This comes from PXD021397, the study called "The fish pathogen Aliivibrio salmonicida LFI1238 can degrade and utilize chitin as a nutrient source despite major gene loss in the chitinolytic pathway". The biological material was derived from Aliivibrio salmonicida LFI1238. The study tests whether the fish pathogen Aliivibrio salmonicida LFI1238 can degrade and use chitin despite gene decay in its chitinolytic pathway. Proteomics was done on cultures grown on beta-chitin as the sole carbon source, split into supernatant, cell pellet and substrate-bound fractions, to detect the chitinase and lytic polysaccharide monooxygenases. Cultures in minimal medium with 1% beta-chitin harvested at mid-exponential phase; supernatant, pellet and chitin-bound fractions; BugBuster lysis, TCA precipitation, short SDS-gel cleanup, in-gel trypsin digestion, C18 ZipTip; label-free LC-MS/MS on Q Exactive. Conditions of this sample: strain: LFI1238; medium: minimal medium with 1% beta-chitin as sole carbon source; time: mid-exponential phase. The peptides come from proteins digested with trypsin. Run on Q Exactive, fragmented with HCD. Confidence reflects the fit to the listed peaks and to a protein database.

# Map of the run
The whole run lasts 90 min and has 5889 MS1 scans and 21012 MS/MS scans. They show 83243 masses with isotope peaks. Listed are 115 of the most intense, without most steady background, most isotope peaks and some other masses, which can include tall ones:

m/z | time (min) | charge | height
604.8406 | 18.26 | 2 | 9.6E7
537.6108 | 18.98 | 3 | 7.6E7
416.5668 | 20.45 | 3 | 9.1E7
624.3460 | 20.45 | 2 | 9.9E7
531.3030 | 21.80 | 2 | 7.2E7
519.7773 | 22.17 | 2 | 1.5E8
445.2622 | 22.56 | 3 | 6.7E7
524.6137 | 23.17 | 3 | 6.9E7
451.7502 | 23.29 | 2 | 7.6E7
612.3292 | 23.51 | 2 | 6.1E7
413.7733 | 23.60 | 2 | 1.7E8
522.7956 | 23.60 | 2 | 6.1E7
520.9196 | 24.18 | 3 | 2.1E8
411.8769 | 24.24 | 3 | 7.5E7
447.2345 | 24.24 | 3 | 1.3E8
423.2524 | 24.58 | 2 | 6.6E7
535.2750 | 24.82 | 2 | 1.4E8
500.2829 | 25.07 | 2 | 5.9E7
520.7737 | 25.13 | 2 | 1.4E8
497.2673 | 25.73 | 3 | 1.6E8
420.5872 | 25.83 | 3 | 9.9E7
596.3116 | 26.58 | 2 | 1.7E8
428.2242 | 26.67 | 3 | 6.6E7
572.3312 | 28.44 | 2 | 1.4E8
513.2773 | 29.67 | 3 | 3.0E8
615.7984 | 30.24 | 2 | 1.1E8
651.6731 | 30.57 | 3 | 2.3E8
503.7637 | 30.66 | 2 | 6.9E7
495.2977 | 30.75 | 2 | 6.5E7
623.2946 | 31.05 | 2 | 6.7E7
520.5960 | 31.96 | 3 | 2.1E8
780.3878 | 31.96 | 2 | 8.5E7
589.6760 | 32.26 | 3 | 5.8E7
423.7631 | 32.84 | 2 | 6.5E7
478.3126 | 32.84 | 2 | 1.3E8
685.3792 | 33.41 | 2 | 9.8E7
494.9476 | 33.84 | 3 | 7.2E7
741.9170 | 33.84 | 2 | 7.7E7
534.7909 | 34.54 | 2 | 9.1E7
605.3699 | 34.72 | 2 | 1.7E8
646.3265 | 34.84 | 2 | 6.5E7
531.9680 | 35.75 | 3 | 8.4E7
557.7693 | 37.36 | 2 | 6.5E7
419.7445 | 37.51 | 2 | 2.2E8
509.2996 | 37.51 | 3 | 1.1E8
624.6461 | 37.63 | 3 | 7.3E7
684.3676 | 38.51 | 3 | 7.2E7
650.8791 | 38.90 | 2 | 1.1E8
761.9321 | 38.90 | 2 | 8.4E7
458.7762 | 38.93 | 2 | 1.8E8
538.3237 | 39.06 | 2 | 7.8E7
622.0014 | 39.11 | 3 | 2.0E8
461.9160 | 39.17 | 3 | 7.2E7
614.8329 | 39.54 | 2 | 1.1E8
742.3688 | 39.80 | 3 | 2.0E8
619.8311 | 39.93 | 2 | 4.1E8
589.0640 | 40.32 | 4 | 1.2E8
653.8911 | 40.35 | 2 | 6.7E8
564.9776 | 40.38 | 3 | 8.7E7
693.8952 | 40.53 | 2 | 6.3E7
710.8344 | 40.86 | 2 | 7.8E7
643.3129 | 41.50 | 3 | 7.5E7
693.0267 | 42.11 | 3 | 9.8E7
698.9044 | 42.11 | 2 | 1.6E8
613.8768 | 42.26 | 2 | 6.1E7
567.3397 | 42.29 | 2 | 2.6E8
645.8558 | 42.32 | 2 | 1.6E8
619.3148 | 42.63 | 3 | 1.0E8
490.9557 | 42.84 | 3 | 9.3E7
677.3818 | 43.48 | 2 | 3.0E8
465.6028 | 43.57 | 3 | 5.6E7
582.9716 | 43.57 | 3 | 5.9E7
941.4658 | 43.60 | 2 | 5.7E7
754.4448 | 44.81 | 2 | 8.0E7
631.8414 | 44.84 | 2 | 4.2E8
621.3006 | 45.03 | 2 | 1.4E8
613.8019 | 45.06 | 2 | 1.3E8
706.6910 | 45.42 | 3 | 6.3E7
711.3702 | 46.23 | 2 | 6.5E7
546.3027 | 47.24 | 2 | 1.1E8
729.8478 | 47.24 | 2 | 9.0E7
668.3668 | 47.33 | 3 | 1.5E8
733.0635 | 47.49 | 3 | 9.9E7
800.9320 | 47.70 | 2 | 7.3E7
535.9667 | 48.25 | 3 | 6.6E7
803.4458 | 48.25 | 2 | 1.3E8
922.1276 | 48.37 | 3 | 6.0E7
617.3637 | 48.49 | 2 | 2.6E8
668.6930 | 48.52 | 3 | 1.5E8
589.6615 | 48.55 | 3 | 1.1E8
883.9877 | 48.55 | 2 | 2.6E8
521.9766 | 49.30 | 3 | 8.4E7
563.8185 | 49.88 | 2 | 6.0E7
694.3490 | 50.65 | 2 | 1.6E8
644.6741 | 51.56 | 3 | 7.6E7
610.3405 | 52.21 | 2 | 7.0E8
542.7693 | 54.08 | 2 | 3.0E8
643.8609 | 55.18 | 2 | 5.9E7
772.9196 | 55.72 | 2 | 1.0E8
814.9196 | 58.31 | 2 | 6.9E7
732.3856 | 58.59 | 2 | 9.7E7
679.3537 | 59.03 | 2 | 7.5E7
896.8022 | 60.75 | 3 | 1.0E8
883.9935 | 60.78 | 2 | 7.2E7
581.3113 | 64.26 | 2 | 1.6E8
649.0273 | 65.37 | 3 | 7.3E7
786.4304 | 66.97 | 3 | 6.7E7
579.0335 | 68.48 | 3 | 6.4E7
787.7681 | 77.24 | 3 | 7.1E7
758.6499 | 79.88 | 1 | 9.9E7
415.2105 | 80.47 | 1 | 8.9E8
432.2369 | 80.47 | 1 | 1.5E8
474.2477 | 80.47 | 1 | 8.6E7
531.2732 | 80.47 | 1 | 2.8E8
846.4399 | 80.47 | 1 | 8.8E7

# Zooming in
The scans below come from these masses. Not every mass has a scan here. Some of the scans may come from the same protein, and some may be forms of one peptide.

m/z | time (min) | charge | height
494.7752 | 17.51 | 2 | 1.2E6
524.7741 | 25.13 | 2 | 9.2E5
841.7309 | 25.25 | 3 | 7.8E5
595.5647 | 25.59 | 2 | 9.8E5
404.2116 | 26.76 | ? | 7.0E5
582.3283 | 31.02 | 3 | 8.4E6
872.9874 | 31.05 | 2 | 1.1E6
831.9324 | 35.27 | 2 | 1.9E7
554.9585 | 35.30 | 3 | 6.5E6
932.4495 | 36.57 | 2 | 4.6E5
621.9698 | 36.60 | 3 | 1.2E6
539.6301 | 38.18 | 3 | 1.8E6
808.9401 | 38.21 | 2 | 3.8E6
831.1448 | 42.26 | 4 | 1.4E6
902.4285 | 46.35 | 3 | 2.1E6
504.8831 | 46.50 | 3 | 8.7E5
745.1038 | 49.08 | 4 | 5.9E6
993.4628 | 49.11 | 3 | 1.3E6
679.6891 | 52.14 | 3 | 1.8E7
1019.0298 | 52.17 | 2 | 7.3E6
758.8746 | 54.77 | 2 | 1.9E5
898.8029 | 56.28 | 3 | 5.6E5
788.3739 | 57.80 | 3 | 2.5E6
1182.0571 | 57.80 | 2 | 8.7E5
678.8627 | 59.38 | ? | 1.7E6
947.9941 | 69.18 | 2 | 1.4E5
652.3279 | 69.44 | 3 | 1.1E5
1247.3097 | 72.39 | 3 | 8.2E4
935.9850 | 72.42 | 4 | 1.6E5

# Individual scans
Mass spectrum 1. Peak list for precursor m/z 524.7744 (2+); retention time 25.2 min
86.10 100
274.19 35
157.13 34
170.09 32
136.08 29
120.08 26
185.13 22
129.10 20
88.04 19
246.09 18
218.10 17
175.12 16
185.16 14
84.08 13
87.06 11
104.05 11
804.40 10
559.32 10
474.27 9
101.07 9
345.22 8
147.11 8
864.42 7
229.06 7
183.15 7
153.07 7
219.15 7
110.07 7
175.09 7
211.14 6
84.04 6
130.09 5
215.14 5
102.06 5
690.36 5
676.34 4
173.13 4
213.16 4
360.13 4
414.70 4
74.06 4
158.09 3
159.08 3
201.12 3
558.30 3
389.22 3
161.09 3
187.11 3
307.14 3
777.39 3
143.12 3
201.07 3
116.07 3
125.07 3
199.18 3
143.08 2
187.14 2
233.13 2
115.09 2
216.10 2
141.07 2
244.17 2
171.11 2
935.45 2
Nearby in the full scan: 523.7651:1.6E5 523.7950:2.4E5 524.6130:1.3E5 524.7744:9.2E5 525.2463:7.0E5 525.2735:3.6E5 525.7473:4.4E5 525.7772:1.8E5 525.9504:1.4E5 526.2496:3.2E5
Interpreted peaks:
y1	175.12
y3	345.22
y4	474.27
y5	676.34
y6	777.39
y7	864.42
y8	935.45
b2	185.13
y1-NH3	158.09
a2	157.13
a3	244.17
imm(T)	74.06
imm(E-H2O)	84.04
imm(L/I)	86.10
imm(E)	102.06
Assignment: LASTW(ox)EGIR (confidence 75%)
Source protein: Transaldolase (tal, B6ERE2), if the peptide is right

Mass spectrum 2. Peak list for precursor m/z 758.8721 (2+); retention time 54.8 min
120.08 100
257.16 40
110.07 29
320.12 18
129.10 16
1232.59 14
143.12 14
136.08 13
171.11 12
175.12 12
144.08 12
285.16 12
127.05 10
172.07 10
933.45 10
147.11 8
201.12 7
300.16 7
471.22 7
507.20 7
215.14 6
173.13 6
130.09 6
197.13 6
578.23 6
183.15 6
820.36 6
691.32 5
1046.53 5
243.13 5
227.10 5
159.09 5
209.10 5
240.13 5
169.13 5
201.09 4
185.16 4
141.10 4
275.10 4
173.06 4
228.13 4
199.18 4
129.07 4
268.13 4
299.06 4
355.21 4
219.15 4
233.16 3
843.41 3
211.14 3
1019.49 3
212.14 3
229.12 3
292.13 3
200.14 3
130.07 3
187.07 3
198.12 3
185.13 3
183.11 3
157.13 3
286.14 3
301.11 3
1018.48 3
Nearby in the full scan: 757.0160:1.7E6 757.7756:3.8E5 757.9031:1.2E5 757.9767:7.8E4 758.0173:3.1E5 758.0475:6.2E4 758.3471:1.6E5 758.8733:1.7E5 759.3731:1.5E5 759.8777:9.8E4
Interpreted peaks:
y1	175.12
y4	507.20
y5	578.23
y6	691.32
y7	820.36
y8	933.45
y9	1046.53
y11	1232.59
b1	172.07
b2	285.16
b4	471.22
b2-NH3	268.13
a1	144.08
a2	257.16
internal IGE	300.16
Assignment: (cam)-NIGEILELAGC(cam)DR (confidence 75%)
Source protein: Transaldolase (tal, B6ERE2), if the peptide is right

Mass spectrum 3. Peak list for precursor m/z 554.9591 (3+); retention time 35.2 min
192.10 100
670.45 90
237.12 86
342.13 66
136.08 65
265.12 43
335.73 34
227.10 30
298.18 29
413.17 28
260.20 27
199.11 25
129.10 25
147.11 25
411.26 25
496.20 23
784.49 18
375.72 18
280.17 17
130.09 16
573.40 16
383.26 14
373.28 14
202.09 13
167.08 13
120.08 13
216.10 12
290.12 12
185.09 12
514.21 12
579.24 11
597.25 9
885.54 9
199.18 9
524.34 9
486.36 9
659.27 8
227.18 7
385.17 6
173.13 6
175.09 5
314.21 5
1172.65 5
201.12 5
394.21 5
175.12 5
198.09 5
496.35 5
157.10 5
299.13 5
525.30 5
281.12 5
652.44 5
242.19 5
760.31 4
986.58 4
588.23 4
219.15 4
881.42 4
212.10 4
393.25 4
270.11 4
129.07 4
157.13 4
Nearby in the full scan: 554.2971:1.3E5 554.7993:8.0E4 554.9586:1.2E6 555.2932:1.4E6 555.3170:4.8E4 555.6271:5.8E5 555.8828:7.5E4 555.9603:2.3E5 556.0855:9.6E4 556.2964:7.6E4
Interpreted peaks:
y1	147.11
y2	260.20
y3	373.28
y4	486.36
y5	573.40
y6	670.45
y6²⁺	335.73
y7	784.49
y8	885.54
y9	986.58
y11	1172.65
b2	265.12
y1-H2O	129.10
y1-NH3	130.09
y2-H2O	242.19
y6-H2O	652.44
b5-H2O	588.23
b6-H2O	659.27
b7-H2O	760.31
a2	237.12
internal PS-CO	157.10
internal PS-H2O	167.08
internal SL-CO	173.13
internal PS	185.09
internal TN-H2O	198.09
internal TP	199.11
internal LI-CO	199.18
internal SL	201.12
internal NP	212.10
internal TN	216.10
internal PE	227.10
internal LI	227.18
internal PSL-H2O	280.17
internal PSL	298.18
internal SLI	314.21
internal PED	342.13
internal PSLI	411.26
internal PEDA	413.17
internal PEDAT	514.21
internal PSLIL	524.34
imm(Y)	136.08
Assignment: YTPEDATTNPSLILK (confidence 99%)
Source protein: Transaldolase (tal, B6ERE2)

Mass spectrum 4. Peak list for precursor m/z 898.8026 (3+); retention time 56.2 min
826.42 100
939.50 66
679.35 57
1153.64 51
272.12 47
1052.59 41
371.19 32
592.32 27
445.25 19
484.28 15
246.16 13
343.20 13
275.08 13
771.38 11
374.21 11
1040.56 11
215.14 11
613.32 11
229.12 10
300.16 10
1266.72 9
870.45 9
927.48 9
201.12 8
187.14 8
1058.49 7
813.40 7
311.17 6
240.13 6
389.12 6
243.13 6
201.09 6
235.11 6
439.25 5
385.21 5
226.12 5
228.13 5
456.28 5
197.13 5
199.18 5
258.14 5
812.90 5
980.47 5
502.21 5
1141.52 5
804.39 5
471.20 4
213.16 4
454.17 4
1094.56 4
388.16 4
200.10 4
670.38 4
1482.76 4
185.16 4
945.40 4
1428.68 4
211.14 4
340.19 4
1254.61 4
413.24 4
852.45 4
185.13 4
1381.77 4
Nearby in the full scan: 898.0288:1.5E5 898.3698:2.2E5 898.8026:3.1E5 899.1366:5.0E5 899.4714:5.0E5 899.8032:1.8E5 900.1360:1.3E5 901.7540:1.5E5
Interpreted peaks:
y2	246.16
y3	374.21
y4	445.25
y5	592.32
y6	679.35
y7	826.42
y8	939.50
y9	1052.59
y10	1153.64
y11	1266.72
b3	272.12
b4	371.19
b5	484.28
b6	613.32
b8	870.45
b9	927.48
b10	1040.56
b13	1428.68
b14²⁺	771.38
b8-H2O	852.45
b15-H2O²⁺	812.90
b15-NH3²⁺	813.40
a4	343.20
a5	456.28
internal VL-CO	185.16
internal LT-CO	187.14
internal LT-H2O	197.13
internal AQ	200.10
internal AE	201.09
internal EV-CO	201.12
internal VL	213.16
internal LT	215.14
internal IN	228.13
internal EV	229.12
internal FS	235.11
internal EK-H2O	240.13
internal LE	243.13
internal EK	258.14
internal NC(cam)	275.08
internal AEV	300.16
internal INC(cam)	388.16
internal NC(cam)N	389.12
internal AEVL	413.24
internal INC(cam)N	502.21
Assignment: AAEVLEKEGINC(cam)NLTLLFSFAQAR (confidence 99%)
Source protein: Transaldolase (tal, B6ERE2)

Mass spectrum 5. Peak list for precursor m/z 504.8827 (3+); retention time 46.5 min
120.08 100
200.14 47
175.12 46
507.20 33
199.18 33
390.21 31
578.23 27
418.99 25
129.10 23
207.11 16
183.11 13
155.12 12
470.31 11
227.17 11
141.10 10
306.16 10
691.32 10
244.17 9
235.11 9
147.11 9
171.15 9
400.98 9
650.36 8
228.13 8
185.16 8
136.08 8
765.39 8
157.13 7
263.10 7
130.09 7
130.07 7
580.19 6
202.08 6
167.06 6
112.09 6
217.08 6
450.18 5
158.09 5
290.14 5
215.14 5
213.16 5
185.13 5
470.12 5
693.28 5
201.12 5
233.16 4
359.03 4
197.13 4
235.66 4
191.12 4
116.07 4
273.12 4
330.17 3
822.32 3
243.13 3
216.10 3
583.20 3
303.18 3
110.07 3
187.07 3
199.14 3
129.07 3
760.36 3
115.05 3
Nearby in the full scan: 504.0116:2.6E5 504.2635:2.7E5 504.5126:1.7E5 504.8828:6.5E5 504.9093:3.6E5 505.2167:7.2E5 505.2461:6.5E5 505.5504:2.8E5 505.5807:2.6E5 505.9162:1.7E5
Interpreted peaks:
y1	175.12
y2	290.14
y3	450.18
y4	507.20
y5	578.23
y6	691.32
b2	228.13
b5	580.19
b6	693.28
b7	822.32
y1-NH3	158.09
y2-NH3	273.12
a2	200.14
imm(R-NH3)	112.09
Assignment: NIGEILELAGC(cam)DR + an iron(III) ion in place of three protons (+52.911 Da) (site open) (confidence 90%)
Source protein: Transaldolase (tal, B6ERE2)

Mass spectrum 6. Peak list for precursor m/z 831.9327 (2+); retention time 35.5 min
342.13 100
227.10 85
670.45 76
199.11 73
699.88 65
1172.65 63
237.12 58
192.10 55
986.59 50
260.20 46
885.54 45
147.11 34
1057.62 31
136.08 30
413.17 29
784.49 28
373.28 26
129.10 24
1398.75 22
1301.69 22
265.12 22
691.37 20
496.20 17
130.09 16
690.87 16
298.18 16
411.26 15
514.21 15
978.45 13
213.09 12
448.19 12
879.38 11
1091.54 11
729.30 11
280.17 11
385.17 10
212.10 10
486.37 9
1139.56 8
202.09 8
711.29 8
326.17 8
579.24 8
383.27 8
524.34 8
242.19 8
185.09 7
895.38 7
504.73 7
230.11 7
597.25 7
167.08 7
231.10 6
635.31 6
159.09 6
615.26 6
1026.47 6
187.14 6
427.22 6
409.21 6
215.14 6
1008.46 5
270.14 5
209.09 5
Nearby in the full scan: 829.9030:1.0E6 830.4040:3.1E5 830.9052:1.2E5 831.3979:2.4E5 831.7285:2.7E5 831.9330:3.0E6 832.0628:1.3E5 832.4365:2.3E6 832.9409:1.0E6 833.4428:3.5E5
Same neutral mass as scan 3, in a different charge state and at about the same time. Recurring here: scan 3's y2, y3, y4, y6, y7, y8, y9 and y11.
Interpreted peaks:
y1	147.11
y2	260.20
y3	373.28
y4	486.37
y6	670.45
y7	784.49
y8	885.54
y9	986.59
y10	1057.62
y11	1172.65
y12	1301.69
y13	1398.75
y13²⁺	699.88
b2	265.12
y1-H2O	129.10
y1-NH3	130.09
y2-H2O	242.19
y13-H2O²⁺	690.87
a2	237.12
internal PS-H2O	167.08
internal PS	185.09
internal TP	199.11
internal PE-H2O	209.09
internal NP	212.10
internal PE	227.10
internal PSL-H2O	280.17
internal PSL	298.18
internal PED	342.13
internal PSLI	411.26
internal PEDA	413.17
internal PEDAT	514.21
internal PSLIL	524.34
internal PEDATT	615.26
imm(Y)	136.08
y13-H2O²⁺ 13C	691.37
Assignment: YTPEDATTNPSLILK (confidence 99%)
Source protein: Transaldolase (tal, B6ERE2)

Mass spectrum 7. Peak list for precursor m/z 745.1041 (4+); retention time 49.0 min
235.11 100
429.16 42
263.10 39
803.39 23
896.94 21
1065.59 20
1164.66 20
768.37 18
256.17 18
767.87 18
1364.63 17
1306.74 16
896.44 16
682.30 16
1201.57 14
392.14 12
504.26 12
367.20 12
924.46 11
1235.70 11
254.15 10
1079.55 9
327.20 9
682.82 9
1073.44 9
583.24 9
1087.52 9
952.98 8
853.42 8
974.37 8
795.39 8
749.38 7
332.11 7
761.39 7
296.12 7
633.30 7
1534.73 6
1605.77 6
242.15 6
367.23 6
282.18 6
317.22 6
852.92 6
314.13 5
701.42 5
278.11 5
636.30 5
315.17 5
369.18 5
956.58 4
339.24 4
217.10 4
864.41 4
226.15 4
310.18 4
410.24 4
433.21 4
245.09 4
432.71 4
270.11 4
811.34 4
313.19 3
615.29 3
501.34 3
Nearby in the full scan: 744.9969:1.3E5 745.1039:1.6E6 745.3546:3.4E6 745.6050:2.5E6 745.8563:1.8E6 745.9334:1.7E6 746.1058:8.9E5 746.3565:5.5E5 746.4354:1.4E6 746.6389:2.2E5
Interpreted peaks:
y2	310.18
y3	367.20
y4	504.26
y5	633.30
y6	761.39
y7	924.46
y8	1087.52
y9	1201.57
y10	1364.63
y10²⁺	682.82
y12	1534.73
y12²⁺	767.87
y13	1605.77
y13²⁺	803.39
y14²⁺	852.92
y15²⁺	896.44
y16²⁺	952.98
y19²⁺	1079.55
b2	263.10
b3	392.14
b9	974.37
b10	1073.44
y5-H2O	615.29
b2-H2O	245.09
a2	235.11
internal AGI	242.15
internal PGV	254.15
internal DPG	270.11
internal YN	278.11
internal EPS-H2O	296.12
internal EPS	314.13
internal SVAG	315.17
internal SED	332.11
internal PGVI	367.23
internal DPGV	369.18
internal PSED	429.16
internal PSEDPG	583.24
y12²⁺ 13C	768.37
y14²⁺ 13C	853.42
y15²⁺ 13C	896.94
Assignment: DFEPSEDPGVISVAGIYNYYKEHGYK (confidence 99%)
Source protein: Transaldolase (tal, B6ERE2)

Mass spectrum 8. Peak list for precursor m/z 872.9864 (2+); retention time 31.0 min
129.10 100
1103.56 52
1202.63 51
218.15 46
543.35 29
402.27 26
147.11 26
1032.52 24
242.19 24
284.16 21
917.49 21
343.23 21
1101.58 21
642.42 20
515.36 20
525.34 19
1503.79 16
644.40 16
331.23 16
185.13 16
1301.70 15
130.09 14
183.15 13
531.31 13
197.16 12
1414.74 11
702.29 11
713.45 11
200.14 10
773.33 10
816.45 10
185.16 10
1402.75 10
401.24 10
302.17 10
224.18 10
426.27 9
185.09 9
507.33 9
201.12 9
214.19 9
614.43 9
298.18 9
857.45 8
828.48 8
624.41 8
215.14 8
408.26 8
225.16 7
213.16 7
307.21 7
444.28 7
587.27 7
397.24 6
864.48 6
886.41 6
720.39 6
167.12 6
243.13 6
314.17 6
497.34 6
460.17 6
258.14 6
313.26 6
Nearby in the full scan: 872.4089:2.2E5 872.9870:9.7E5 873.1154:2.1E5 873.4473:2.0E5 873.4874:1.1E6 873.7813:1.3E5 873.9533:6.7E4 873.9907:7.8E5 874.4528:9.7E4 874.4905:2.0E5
Interpreted peaks:
y1	147.11
y2	218.15
y3	331.23
y4	402.27
y5	531.31
y6	644.40
y8	816.45
y9	917.49
y10	1032.52
y11	1103.56
y12	1202.63
y13	1301.70
y14	1402.75
y15	1503.79
b2	242.19
b3	343.23
b4	444.28
b5	543.35
b6	642.42
b7	713.45
b8	828.48
b11	1101.58
b14	1414.74
y1-H2O	129.10
y1-NH3	130.09
y2-H2O	200.14
y2-NH3	201.12
b2-H2O	224.18
b2-NH3	225.16
b4-H2O	426.27
b5-H2O	525.34
b6-H2O	624.41
a2	214.19
a5	515.36
a6	614.43
parent-NH3²⁺	864.48
internal AI	185.13
internal LT	215.14
internal IE	243.13
internal TTV-H2O	284.16
internal TTV	302.17
internal IEA	314.17
internal TTVV	401.24
Assignment: KLTTVVADTGDIEAIAK (confidence 99%)
Source protein: Transaldolase (tal, B6ERE2)

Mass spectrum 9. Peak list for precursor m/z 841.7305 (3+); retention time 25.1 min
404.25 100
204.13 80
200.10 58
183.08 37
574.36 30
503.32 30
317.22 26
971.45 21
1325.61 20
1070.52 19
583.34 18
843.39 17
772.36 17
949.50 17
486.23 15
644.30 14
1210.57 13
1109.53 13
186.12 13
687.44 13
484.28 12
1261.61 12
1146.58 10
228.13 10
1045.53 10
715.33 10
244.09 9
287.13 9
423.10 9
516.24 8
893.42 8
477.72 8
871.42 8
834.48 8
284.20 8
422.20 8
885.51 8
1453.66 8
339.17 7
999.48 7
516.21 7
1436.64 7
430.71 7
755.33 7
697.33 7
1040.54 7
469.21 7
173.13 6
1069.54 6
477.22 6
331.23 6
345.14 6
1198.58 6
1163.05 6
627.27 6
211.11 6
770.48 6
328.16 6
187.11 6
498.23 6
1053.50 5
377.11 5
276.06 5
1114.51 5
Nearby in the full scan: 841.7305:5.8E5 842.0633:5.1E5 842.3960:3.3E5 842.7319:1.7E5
Interpreted peaks:
y2	204.13
y3	317.22
y4	404.25
y5	503.32
y6	574.36
y7	687.44
y8	834.48
y9	949.50
y10	1109.53
y11	1210.57
y12	1325.61
y13	1453.66
b2	200.10
b3	287.13
b6	644.30
b7	715.33
b8	843.39
b8²⁺	422.20
b9	971.45
b9²⁺	486.23
b10	1070.52
b11	1198.58
y2-H2O	186.12
y2-NH3	187.11
y8-CH4SO	770.48
y9-CH4SO	885.51
y10-CH4SO	1045.53
y11-CH4SO	1146.58
y12-CH4SO	1261.61
y13-NH3	1436.64
b2-NH3	183.08
b6-NH3	627.27
b7-H2O	697.33
b9-H2O²⁺	477.22
b9-NH3²⁺	477.72
internal QV	228.13
internal QD	244.09
internal C(cam)D	276.06
internal LAV	284.20
internal AQQ	328.16
internal QDT	345.14
internal DTC(cam)	377.11
internal C(cam)DM(ox)	423.10
Assignment: AQSNDKAQQVQDTC(cam)DM(ox)LAVSIGK (confidence 99%)
Source protein: Transaldolase (tal, B6ERE2)

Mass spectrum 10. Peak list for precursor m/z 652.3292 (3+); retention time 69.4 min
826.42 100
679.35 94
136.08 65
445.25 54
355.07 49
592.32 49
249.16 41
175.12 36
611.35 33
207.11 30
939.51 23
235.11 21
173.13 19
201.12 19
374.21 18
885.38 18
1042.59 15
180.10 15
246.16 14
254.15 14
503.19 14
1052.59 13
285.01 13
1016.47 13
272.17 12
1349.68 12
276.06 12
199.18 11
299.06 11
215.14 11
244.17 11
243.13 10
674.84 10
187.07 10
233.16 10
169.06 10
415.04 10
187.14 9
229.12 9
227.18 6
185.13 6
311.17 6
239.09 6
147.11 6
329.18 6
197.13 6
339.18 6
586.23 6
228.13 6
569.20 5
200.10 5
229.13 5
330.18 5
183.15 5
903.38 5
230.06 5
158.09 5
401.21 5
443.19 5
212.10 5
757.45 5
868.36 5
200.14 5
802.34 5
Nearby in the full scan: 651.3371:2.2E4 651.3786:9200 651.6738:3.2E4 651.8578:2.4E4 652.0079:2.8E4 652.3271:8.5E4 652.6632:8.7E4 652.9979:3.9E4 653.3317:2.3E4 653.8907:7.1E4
Interpreted peaks:
y1	175.12
y2	246.16
y3	374.21
y4	445.25
y5	592.32
y6	679.35
y7	826.42
y8	939.51
y9	1052.59
b2	187.07
b7	802.34
b8	903.38
b9	1016.47
y1-NH3	158.09
y2-NH3	229.13
b2-H2O	169.06
b8-H2O	885.38
internal LT-CO	187.14
internal LT-H2O	197.13
internal LL-CO	199.18
internal AQ	200.10
internal NL-CO	200.14
internal IN(deam)-CO	201.12
internal FS-CO	207.11
internal LT	215.14
internal LL	227.18
internal NL	228.13
internal IN(deam)	229.12
internal FS	235.11
internal N(deam)C(cam)	276.06
internal NLT-H2O	311.17
internal NLT	329.18
internal IN(deam)C(cam)N	503.19
Assignment: EGIN(deam)C(cam)NLTLLFSFAQAR (confidence 50%) or EGINC(cam)N(deam)LTLLFSFAQAR (confidence 45%)
Source protein: Transaldolase (tal, B6ERE2)

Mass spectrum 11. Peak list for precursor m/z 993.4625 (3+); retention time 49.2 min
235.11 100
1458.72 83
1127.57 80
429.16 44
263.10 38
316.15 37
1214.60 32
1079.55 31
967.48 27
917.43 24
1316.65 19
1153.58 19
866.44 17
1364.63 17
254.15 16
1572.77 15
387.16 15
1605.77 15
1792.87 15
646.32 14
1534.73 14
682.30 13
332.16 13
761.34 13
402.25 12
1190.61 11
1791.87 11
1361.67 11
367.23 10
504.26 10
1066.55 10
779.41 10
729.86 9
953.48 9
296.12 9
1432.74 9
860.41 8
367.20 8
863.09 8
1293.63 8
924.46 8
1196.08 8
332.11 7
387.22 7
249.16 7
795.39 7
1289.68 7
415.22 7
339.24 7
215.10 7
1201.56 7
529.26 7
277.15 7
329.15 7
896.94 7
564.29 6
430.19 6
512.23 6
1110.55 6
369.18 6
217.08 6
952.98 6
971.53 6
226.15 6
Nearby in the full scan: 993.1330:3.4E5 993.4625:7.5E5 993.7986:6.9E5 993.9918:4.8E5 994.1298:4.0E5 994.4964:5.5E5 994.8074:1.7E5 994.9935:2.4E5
Interpreted peaks:
y3	367.20
y4	504.26
y7	924.46
y9	1201.56
y10	1364.63
y12	1534.73
y13	1605.77
y15	1791.87
y16²⁺	952.98
y19²⁺	1079.55
y23²⁺	1293.63
b2	263.10
a2	235.11
internal PGV	254.15
internal SED	332.11
internal PGVI	367.23
internal DPGV	369.18
internal PSED	429.16
y16²⁺ 13C	953.48
y15 13C	1792.87
Assignment: DFEPSEDPGVISVAGIYNYYKEHGYK at M+1 (confidence 90%)
Source protein: Transaldolase (tal, B6ERE2)

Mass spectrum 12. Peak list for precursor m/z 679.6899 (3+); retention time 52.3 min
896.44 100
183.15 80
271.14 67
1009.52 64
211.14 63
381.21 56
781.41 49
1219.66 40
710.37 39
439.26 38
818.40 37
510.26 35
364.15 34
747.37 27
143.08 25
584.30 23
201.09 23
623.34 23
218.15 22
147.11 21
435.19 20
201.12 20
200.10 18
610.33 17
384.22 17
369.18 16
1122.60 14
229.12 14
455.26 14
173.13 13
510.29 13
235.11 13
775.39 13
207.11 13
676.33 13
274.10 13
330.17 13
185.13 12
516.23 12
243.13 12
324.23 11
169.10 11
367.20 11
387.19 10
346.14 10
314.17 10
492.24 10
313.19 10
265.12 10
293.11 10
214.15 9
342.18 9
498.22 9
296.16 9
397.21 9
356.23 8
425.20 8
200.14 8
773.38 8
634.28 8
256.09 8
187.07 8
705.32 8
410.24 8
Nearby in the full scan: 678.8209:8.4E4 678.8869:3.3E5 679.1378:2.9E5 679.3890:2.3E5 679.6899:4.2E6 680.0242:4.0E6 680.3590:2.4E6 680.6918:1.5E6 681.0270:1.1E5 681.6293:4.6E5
Interpreted peaks:
y1	147.11
y2	218.15
y3	381.21
y4	510.26
y5	623.34
y6	710.37
y7	781.41
y8	896.44
y9	1009.52
y10	1122.60
y11	1219.66
y11²⁺	610.33
b2	143.08
b3	271.14
b4	384.22
b5	455.26
b6	584.30
b7	747.37
b8	818.40
y2-H2O	200.14
y2-NH3	201.12
y4-H2O	492.24
b4-NH3	367.20
a4	356.23
internal AP	169.10
internal PL-CO	183.15
internal IA	185.13
internal DA	187.07
internal AQ	200.10
internal AE	201.09
internal YA-CO	207.11
internal PL	211.14
internal ID	229.12
internal YA	235.11
internal IE	243.13
internal DAS-H2O	256.09
internal EY-CO	265.12
internal DAS	274.10
internal EY	293.11
internal IAE-H2O	296.16
internal AQI	313.19
internal IAE	314.17
internal PLI	324.23
internal SIE	330.17
internal AEY-H2O	346.14
internal AEY	364.15
internal IDAS	387.19
internal AEYA	435.19
internal PLID	439.26
internal PLIDA	510.29
Assignment: AAQIAEYAPLIDASIEYAK (confidence 99%)
Source protein: Transaldolase (tal, B6ERE2)

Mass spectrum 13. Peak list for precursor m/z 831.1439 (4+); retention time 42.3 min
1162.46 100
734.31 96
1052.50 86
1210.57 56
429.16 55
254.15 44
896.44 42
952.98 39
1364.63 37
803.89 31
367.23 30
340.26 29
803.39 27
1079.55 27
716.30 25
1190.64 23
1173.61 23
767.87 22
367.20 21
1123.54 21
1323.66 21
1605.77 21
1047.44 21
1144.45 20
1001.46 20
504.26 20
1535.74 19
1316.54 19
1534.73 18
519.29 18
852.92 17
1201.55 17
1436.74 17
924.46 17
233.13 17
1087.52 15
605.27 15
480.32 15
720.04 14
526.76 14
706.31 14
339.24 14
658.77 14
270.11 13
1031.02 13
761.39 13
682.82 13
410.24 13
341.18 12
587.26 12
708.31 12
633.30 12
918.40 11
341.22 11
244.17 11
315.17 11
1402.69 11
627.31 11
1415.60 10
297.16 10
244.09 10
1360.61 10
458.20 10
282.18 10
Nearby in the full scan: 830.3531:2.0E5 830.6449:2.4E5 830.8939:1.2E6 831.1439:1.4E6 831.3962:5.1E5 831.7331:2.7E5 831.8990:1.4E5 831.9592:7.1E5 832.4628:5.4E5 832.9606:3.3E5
Interpreted peaks:
y3	367.20
y4	504.26
y5	633.30
y6	761.39
y7	924.46
y8	1087.52
y10	1364.63
y10²⁺	682.82
y12	1534.73
y12²⁺	767.87
y13	1605.77
y13²⁺	803.39
y14²⁺	852.92
y15²⁺	896.44
y16²⁺	952.98
y18²⁺	1031.02
y19²⁺	1079.55
y19³⁺	720.04
b4	458.20
b5	605.27
b6	734.31
b8	918.40
b9	1047.44
b10	1162.46
b12	1316.54
b12²⁺	658.77
b13	1415.60
b13²⁺	708.31
b5-H2O	587.26
b6-H2O	716.30
b10-H2O	1144.45
a6	706.31
internal PGV	254.15
internal DPG	270.11
internal SVAG	315.17
internal VAGI	341.22
internal PGVI	367.23
internal PSED	429.16
y13²⁺ 13C	803.89
y12 13C	1535.74
Assignment: EGRDFEPSEDPGVISVAGIYNYYKEHGYK at M+2 (confidence 99%)
Source protein: Transaldolase (tal, B6ERE2)

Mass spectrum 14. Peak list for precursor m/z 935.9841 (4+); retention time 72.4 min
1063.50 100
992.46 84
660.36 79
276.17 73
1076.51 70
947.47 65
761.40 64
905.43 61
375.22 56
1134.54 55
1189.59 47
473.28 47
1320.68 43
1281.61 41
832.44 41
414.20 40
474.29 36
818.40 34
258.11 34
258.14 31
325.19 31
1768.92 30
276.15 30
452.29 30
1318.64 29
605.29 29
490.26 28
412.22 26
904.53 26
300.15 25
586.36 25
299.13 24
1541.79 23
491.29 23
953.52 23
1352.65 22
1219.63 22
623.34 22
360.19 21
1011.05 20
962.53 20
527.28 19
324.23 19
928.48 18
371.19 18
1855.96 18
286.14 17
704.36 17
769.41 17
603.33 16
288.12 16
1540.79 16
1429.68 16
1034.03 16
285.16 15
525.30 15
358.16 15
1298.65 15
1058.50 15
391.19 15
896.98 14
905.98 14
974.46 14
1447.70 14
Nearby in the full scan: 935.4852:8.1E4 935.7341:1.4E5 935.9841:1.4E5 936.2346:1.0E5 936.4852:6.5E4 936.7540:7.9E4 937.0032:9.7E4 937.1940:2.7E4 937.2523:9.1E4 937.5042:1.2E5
Interpreted peaks:
y2	276.15
y3	375.22
y4	474.29
y5	603.33
y6	660.36
y7	761.40
y8	832.44
y9	947.47
y10	1076.51
y11	1189.59
y12	1318.64
b3	285.16
b4	414.20
b5	527.28
b7	769.41
b16	1768.92
b17	1855.96
b17²⁺	928.48
b19²⁺	1034.03
y2-H2O	258.14
y10-H2O	1058.50
b6-NH3	623.34
internal QE	258.11
internal GEV	286.14
internal DAT	288.12
internal SPN	299.13
internal IGE	300.15
internal PNL	325.19
internal LED	358.16
internal LQE	371.19
internal ISPN	412.22
Assignment: NIGEILELAGC(cam)DRLTISPNLLQELEDATGEVVEK at M+2 (confidence 95%)
Source protein: Transaldolase (tal, B6ERE2)

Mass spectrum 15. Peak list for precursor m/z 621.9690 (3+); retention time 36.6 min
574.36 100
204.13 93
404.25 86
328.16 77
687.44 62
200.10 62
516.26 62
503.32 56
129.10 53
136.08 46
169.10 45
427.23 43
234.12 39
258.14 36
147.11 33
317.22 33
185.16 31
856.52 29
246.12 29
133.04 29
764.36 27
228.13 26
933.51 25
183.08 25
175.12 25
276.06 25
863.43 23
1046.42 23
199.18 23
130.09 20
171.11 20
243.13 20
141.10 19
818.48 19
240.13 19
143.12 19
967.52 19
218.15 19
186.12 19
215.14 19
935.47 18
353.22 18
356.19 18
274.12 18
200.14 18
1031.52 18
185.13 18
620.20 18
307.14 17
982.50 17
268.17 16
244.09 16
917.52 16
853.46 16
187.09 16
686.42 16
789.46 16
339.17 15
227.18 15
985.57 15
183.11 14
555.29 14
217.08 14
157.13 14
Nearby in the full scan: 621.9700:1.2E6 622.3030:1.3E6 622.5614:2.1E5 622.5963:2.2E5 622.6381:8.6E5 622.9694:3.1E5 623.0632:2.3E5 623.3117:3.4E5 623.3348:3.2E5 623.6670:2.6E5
Compared with scan 9, this peptide measures about 659.28 Da lighter. Shared peaks include scan 9's b2, y2, y3, y4, y5, y6 and y7.
Interpreted peaks:
y1	147.11
y2	204.13
y3	317.22
y4	404.25
y5	503.32
y6	574.36
y7	687.44
y8	818.48
y9	933.51
b2	200.10
b3	328.16
b4	427.23
b5	555.29
b9	1046.42
y1-H2O	129.10
y1-NH3	130.09
y2-H2O	186.12
b2-NH3	183.08
internal AV-CO	143.12
internal LA-CO	157.13
internal AV	171.11
internal LA	185.13
internal QV-CO	200.14
internal DT	217.08
internal QV	228.13
internal AVS-H2O	240.13
internal QD	244.09
internal AVS	258.14
internal C(cam)D	276.06
internal QQV	356.19
imm(C(cam))	133.04
Assignment: AQQVQDTC(cam)DMLAVSIGK (confidence 99%)
Source protein: Transaldolase (tal, B6ERE2)

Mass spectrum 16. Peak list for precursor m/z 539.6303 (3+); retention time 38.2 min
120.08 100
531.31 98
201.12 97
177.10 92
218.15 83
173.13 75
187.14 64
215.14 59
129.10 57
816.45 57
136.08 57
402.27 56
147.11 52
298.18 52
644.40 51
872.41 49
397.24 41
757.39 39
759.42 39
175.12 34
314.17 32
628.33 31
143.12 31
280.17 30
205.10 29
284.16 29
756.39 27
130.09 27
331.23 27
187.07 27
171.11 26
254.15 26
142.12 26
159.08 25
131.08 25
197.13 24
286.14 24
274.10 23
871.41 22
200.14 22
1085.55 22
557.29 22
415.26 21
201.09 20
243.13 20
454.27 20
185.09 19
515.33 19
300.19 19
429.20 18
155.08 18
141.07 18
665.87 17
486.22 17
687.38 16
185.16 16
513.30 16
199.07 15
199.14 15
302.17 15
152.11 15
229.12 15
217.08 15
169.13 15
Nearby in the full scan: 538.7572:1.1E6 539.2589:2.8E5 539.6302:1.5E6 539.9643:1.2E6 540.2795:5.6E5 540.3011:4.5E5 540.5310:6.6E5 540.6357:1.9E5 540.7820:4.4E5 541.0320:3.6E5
Compared with scan 8, this peptide measures about 128.09 Da lighter. The peaks in common include that scan's y1, y2, y3, y4, y5, y6 and y8. Moved by the same mass: that scan's b3 to 215.14 (b2 here), b5 to 415.26 (b4 here).
Interpreted peaks:
y1	147.11
y2	218.15
y3	331.23
y4	402.27
y5	531.31
y6	644.40
y7	759.42
y8	816.45
b2	215.14
b4	415.26
y1-H2O	129.10
y1-NH3	130.09
y2-H2O	200.14
y2-NH3	201.12
y5-H2O	513.30
y11-H2O	1085.55
b2-H2O	197.13
b3-H2O	298.18
b4-H2O	397.24
a2	187.14
internal TG-CO	131.08
internal TG-H2O	141.07
internal VA-CO	143.12
internal TG	159.08
internal VA	171.11
internal AD	187.07
internal DT-H2O	199.07
internal VV	199.14
internal EA	201.09
internal DT	217.08
internal DI	229.12
internal IE	243.13
internal DTG	274.10
internal TTV-H2O	284.16
internal VAD	286.14
internal TVV	300.19
internal TTV	302.17
internal IEA	314.17
internal DIEA	429.20
Assignment: LTTVVADTGDIEAIAK (confidence 99%)
Source protein: Transaldolase (tal, B6ERE2)

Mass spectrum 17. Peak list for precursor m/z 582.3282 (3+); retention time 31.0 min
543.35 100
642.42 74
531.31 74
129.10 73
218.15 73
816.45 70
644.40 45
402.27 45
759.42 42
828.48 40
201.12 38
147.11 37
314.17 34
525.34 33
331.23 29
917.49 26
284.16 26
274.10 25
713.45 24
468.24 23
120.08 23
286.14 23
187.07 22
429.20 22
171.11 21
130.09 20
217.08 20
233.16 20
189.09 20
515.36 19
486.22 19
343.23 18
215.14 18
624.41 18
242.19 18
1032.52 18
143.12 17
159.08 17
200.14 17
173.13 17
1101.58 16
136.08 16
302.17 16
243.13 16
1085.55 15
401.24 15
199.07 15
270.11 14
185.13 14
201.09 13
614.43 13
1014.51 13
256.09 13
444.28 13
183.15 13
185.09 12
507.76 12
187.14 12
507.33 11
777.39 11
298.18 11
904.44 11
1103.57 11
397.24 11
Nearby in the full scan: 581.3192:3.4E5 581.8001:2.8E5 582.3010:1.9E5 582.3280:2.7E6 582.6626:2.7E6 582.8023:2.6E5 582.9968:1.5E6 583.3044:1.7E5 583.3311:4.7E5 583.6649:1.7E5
The same neutral mass as scan 8, at another charge and at about the same time. Recurring here: that scan's y3, y4, y5, y6, y8, y9, y10 and y11.
Interpreted peaks:
y1	147.11
y2	218.15
y3	331.23
y4	402.27
y5	531.31
y6	644.40
y7	759.42
y8	816.45
y9	917.49
y10	1032.52
y11	1103.57
b2	242.19
b3	343.23
b4	444.28
b5	543.35
b6	642.42
b7	713.45
b8	828.48
b11	1101.58
y1-H2O	129.10
y1-NH3	130.09
y2-H2O	200.14
y2-NH3	201.12
y10-H2O	1014.51
y10-H2O²⁺	507.76
y11-H2O	1085.55
b5-H2O	525.34
b6-H2O	624.41
a5	515.36
a6	614.43
internal VA-CO	143.12
internal TG	159.08
internal VA	171.11
internal AI	185.13
internal AD	187.07
internal LT-CO	187.14
internal DT-CO	189.09
internal DT-H2O	199.07
internal EA	201.09
internal LT	215.14
internal DT	217.08
internal IE	243.13
internal DTG-H2O	256.09
internal DTG	274.10
internal TTV-H2O	284.16
internal VAD	286.14
internal TTV	302.17
internal IEA	314.17
internal TTVV	401.24
internal DIEA	429.20
Assignment: KLTTVVADTGDIEAIAK (confidence 99%)
Source protein: Transaldolase (tal, B6ERE2)

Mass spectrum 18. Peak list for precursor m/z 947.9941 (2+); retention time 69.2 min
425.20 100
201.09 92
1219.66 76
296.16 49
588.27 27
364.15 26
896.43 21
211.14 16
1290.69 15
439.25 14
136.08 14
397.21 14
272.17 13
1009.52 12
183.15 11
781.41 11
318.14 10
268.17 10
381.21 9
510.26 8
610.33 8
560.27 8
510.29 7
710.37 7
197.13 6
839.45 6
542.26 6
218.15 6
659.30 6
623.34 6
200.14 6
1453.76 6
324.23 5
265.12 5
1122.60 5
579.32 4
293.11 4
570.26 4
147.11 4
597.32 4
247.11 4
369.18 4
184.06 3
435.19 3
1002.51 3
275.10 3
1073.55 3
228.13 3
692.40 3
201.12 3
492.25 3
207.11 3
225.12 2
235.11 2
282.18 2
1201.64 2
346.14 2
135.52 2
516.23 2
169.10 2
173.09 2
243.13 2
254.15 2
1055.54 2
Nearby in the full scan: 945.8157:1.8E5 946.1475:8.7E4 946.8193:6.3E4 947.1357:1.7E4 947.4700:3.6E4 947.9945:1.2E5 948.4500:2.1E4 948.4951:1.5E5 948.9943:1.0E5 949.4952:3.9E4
Against scan 12, this peptide measures about 142.07 Da lighter. Recurring here: scan 12's y5, y6, y7, y8, y9, y10, y11 and y11²⁺.
Interpreted peaks:
y1	147.11
y2	218.15
y3	381.21
y4	510.26
y5	623.34
y6	710.37
y7	781.41
y8	896.43
y9	1009.52
y10	1122.60
y11	1219.66
y11²⁺	610.33
y12	1290.69
y13	1453.76
y2-H2O	200.14
y2-NH3	201.12
y4-H2O	492.25
y11-H2O	1201.64
b2-NH3	225.12
b3-NH3	296.16
b4-NH3	425.20
b5-NH3	588.27
b6-NH3	659.30
internal AP	169.10
internal AE-CO	173.09
internal PL-CO	183.15
internal AE	201.09
internal YA-CO	207.11
internal PL	211.14
internal YA	235.11
internal IE	243.13
internal EY-CO	265.12
internal EY-H2O	275.10
internal APL	282.18
internal EY	293.11
internal PLI	324.23
internal AEY-H2O	346.14
internal AEY	364.15
internal AEYA	435.19
internal PLID	439.25
internal PLIDA	510.29
internal PLIDAS	597.32
imm(Y)	136.08
Assignment: QIAEYAPLIDASIEYAK (confidence 99%)
Source protein: Transaldolase (tal, B6ERE2)

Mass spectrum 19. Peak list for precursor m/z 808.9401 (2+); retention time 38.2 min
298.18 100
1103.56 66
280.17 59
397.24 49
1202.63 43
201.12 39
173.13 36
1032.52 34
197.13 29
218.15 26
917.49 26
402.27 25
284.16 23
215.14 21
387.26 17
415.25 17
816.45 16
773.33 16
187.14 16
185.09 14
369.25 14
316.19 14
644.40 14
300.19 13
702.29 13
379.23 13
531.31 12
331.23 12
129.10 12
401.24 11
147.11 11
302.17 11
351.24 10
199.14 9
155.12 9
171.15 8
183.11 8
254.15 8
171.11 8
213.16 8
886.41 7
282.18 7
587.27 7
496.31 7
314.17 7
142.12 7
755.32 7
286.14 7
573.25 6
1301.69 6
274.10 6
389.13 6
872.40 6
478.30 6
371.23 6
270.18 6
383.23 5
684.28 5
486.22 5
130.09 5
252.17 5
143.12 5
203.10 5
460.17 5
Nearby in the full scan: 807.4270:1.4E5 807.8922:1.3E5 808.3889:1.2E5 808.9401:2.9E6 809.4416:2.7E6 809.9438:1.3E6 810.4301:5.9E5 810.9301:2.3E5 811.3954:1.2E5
Same neutral mass as scan 16, at another charge and at about the same time. The peaks in common include that scan's b4, y1, y2, y3, y4, y5, y6 and y8.
Interpreted peaks:
y1	147.11
y2	218.15
y3	331.23
y4	402.27
y5	531.31
y6	644.40
y8	816.45
y9	917.49
y10	1032.52
y11	1103.56
y12	1202.63
y13	1301.69
b2	215.14
b3	316.19
b4	415.25
y1-H2O	129.10
y1-NH3	130.09
y2-NH3	201.12
b2-H2O	197.13
b3-H2O	298.18
b4-H2O	397.24
b5-H2O	496.31
a2	187.14
a4	387.26
internal VA-CO	143.12
internal VA	171.11
internal VV-CO	171.15
internal TT-H2O	185.09
internal VV	199.14
internal TT	203.10
internal VVA	270.18
internal DTG	274.10
internal TVV-H2O	282.18
internal TTV-H2O	284.16
internal VAD	286.14
internal TVV	300.19
internal TTV	302.17
internal IEA	314.17
internal TVVA	371.23
internal DTGD	389.13
internal TTVV	401.24
Assignment: LTTVVADTGDIEAIAK (confidence 99%)
Source protein: Transaldolase (tal, B6ERE2)

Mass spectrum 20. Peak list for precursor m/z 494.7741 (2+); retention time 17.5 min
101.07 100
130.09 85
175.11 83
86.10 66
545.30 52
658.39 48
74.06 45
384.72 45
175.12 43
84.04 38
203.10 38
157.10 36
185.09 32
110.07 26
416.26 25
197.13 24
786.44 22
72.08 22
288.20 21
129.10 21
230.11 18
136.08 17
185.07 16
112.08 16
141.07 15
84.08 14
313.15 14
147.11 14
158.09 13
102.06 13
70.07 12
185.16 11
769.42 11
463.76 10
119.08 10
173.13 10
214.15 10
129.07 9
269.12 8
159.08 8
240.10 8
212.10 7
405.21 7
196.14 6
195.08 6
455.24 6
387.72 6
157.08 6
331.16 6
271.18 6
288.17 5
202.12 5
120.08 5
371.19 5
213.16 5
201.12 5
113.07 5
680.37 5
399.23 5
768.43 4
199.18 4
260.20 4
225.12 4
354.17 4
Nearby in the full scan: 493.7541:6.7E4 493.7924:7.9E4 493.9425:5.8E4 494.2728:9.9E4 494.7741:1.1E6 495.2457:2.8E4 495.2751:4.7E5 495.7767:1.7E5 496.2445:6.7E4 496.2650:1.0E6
Interpreted peaks:
y1	175.12
y2	288.20
y3	416.26
y4	545.30
y5	658.39
y6	786.44
b2	203.10
b3	331.16
y1-NH3	158.09
y2-NH3	271.18
y3-NH3	399.23
y6-H2O	768.43
y6-NH3	769.42
y6-H2O²⁺	384.72
b2-H2O	185.09
b3-H2O	313.15
a1	74.06
a2	175.11
internal TQ-CO	202.12
internal TQ-H2O	212.10
internal TQ	230.11
internal QLE	371.19
imm(E-H2O)	84.04
imm(L/I)	86.10
imm(Q)	101.07
imm(E)	102.06
Assignment: TTQLEQLR (confidence 99%)
Source protein: Transaldolase (tal, B6ERE2)

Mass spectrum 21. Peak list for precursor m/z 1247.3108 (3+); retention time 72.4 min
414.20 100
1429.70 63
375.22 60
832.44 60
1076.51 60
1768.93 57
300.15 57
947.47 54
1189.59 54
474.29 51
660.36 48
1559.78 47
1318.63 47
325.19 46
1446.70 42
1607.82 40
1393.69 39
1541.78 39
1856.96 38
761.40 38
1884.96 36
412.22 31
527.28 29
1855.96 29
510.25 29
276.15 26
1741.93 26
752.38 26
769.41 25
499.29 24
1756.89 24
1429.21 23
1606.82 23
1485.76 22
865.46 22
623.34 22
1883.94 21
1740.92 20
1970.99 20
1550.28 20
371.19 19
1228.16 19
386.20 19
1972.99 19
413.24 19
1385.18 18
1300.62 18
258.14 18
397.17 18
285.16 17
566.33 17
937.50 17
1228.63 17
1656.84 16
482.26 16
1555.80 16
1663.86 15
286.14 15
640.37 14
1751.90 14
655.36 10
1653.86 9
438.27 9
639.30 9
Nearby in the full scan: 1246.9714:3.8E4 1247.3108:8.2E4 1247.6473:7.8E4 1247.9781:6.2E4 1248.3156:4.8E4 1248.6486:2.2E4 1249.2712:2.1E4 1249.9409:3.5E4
Interpreted peaks:
y2	276.15
y3	375.22
y4	474.29
y6	660.36
y7	761.40
y8	832.44
y9	947.47
y10	1076.51
y11	1189.59
y12	1318.63
y13	1446.70
y14	1559.78
y17	1883.94
y18	1970.99
y25²⁺	1393.69
y26²⁺	1429.21
y27²⁺	1485.76
y28²⁺	1550.28
y29²⁺	1606.82
b3	285.16
b4	414.20
b5	527.28
b6	640.37
b7	769.41
b16	1768.93
b17	1855.96
y2-H2O	258.14
y12-H2O	1300.62
y25-NH3²⁺	1385.18
b4-NH3	397.17
b5-NH3	510.25
b6-NH3	623.34
b7-NH3	752.38
b8-NH3	865.46
b16-NH3	1751.90
a4	386.20
a5	499.29
a16	1740.92
internal GEV	286.14
internal IGE	300.15
internal PNL	325.19
internal LQE	371.19
internal ISPN	412.22
internal IGEI	413.24
internal PNLL	438.27
internal PNLLQ	566.33
a16 13C	1741.93
b17 13C	1856.96
y17 13C	1884.96
Assignment: NIGEILELAGC(cam)DRLTISPNLLQELEDATGEVVEK at M+1 (confidence 99%)
Source protein: Transaldolase (tal, B6ERE2)

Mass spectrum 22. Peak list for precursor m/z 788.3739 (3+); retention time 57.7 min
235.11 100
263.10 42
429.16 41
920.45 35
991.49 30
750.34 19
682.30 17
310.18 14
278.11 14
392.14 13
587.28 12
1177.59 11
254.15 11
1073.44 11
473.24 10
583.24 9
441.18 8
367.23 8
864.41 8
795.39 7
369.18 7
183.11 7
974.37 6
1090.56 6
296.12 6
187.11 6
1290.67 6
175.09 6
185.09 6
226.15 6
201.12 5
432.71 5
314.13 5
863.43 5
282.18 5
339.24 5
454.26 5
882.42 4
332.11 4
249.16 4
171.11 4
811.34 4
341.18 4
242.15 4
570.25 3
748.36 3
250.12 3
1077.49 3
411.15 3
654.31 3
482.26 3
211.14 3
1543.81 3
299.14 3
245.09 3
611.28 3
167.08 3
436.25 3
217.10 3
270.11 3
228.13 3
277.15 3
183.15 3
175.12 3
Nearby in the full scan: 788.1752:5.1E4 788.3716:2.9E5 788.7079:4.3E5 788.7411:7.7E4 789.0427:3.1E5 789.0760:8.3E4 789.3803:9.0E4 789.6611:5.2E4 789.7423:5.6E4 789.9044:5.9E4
Compared with scan 7, this peptide measures about 614.29 Da lighter. Shared peaks include scan 7's b2, b3, b9, b10 and y2. Moved by the same mass: scan 7's y8 to 473.24 (y3 here), y9 to 587.28 (y4 here), y10 to 750.34 (y5 here), y12 to 920.45 (y7 here), y13 to 991.49 (y8 here).
Interpreted peaks:
y2	310.18
y3	473.24
y4	587.28
y5	750.34
y6	863.43
y7	920.45
y8	991.49
y9	1090.56
y10	1177.59
y11	1290.67
y14	1543.81
b2	263.10
b3	392.14
b9	974.37
b10	1073.44
y4-NH3	570.25
b2-H2O	245.09
a2	235.11
internal PS-H2O	167.08
internal VA	171.11
internal IS-H2O	183.11
internal PS	185.09
internal SV	187.11
internal IS	201.12
internal VAG	228.13
internal AGI	242.15
internal IY-CO	249.16
internal YN-CO	250.12
internal PGV	254.15
internal DPG	270.11
internal IY	277.15
internal YN	278.11
internal EPS-H2O	296.12
internal EPS	314.13
internal SED	332.11
internal PGVI	367.23
internal DPGV	369.18
internal PSED	429.16
internal YNY	441.18
internal PGVIS	454.26
internal PSEDPG	583.24
Assignment: DFEPSEDPGVISVAGIYNYYK (confidence 99%)
Source protein: Transaldolase (tal, B6ERE2)

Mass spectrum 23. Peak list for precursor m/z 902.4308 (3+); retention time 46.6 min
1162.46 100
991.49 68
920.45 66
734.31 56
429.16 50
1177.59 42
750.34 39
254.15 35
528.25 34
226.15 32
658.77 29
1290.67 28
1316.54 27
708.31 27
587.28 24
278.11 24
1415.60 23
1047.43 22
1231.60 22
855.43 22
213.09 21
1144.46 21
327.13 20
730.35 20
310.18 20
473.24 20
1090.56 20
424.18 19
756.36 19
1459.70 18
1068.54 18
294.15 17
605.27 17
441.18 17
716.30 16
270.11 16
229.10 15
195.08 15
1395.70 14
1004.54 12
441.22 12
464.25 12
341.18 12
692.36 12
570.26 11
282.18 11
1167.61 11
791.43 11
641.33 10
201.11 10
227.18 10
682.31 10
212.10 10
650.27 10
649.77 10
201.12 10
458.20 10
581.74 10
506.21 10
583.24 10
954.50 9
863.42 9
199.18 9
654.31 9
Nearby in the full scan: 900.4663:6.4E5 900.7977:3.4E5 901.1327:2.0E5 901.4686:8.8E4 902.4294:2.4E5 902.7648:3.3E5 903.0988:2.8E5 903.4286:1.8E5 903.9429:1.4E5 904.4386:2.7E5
Relative to scan 22, this peptide measures about 342.17 Da heavier. Recurring here: that scan's y4, y5, y6, y7, y8, y9, y10 and y11. Moved by the same mass: scan 22's b2 to 605.27 (b5 here), b3 to 734.31 (b6 here), b9 to 1316.54 (b12 here), b10 to 1415.60 (b13 here).
Interpreted peaks:
y2	310.18
y3	473.24
y4	587.28
y4²⁺	294.15
y5	750.34
y6	863.42
y7	920.45
y8	991.49
y9	1090.56
y10	1177.59
y11	1290.67
b4	458.20
b5	605.27
b6	734.31
b9	1047.43
b10	1162.46
b10²⁺	581.74
b12	1316.54
b12²⁺	658.77
b13	1415.60
b13²⁺	708.31
y4-NH3	570.26
b4-NH3	441.18
b6-H2O	716.30
b10-H2O	1144.46
b12-H2O²⁺	649.77
internal IS	201.12
internal DP	213.09
internal PGV	254.15
internal DPG	270.11
internal YN	278.11
internal PSED	429.16
internal PSEDPG	583.24
b12-H2O²⁺ 13C	650.27
Assignment: EGRDFEPSEDPGVISVAGIYNYYK (confidence 99%)
Source protein: Transaldolase (tal, B6ERE2)

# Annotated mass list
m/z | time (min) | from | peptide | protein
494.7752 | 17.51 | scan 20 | TTQLEQLR | tal
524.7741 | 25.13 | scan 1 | LASTW(ox)EGIR (uncertain) | tal, if the peptide is right
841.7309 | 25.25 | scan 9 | AQSNDKAQQVQDTC(cam)DM(ox)LAVSIGK | tal
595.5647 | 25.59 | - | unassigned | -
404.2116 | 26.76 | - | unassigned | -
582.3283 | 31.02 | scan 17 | KLTTVVADTGDIEAIAK | tal
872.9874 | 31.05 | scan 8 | KLTTVVADTGDIEAIAK | tal
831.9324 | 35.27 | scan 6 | YTPEDATTNPSLILK | tal
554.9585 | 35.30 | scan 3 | YTPEDATTNPSLILK | tal
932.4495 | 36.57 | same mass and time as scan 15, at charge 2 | AQQVQDTC(cam)DMLAVSIGK | tal
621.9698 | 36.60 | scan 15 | AQQVQDTC(cam)DMLAVSIGK | tal
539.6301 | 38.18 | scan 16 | LTTVVADTGDIEAIAK | tal
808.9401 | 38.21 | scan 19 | LTTVVADTGDIEAIAK | tal
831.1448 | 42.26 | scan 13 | EGRDFEPSEDPGVISVAGIYNYYKEHGYK at M+2 | tal
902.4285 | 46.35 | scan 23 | EGRDFEPSEDPGVISVAGIYNYYK | tal
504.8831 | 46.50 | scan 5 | NIGEILELAGC(cam)DR with an iron(III) ion in place of three protons (+52.911 Da); the site is not settled | tal
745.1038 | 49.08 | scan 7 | DFEPSEDPGVISVAGIYNYYKEHGYK | tal
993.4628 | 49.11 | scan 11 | DFEPSEDPGVISVAGIYNYYKEHGYK at M+1 | tal
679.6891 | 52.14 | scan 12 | AAQIAEYAPLIDASIEYAK | tal
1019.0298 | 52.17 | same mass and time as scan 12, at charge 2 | AAQIAEYAPLIDASIEYAK | tal
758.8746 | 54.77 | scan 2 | (cam)-NIGEILELAGC(cam)DR (uncertain) | tal, if the peptide is right
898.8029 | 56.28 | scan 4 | AAEVLEKEGINC(cam)NLTLLFSFAQAR | tal
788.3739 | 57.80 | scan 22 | DFEPSEDPGVISVAGIYNYYK | tal
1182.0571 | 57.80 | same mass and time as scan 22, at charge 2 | DFEPSEDPGVISVAGIYNYYK | tal
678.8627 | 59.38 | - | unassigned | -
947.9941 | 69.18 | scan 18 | QIAEYAPLIDASIEYAK | tal
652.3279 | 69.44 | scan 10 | EGIN(deam)C(cam)NLTLLFSFAQAR (site uncertain) | tal
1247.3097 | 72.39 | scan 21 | NIGEILELAGC(cam)DRLTISPNLLQELEDATGEVVEK at M+1 | tal
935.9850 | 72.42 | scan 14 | NIGEILELAGC(cam)DRLTISPNLLQELEDATGEVVEK at M+2 | tal

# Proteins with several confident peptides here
- Scans 3, 4, 5, 6, 7, 8, 9, 10, 11, 12, 13, 14, 15, 16, 17, 18, 19, 20, 21, 22 and 23: 16 peptides of Transaldolase (tal, B6ERE2). These scans cover residues 2-83, 142-165, 190-218 and 228-261 of its 316 residues. Scans 1 and 2 may belong here too.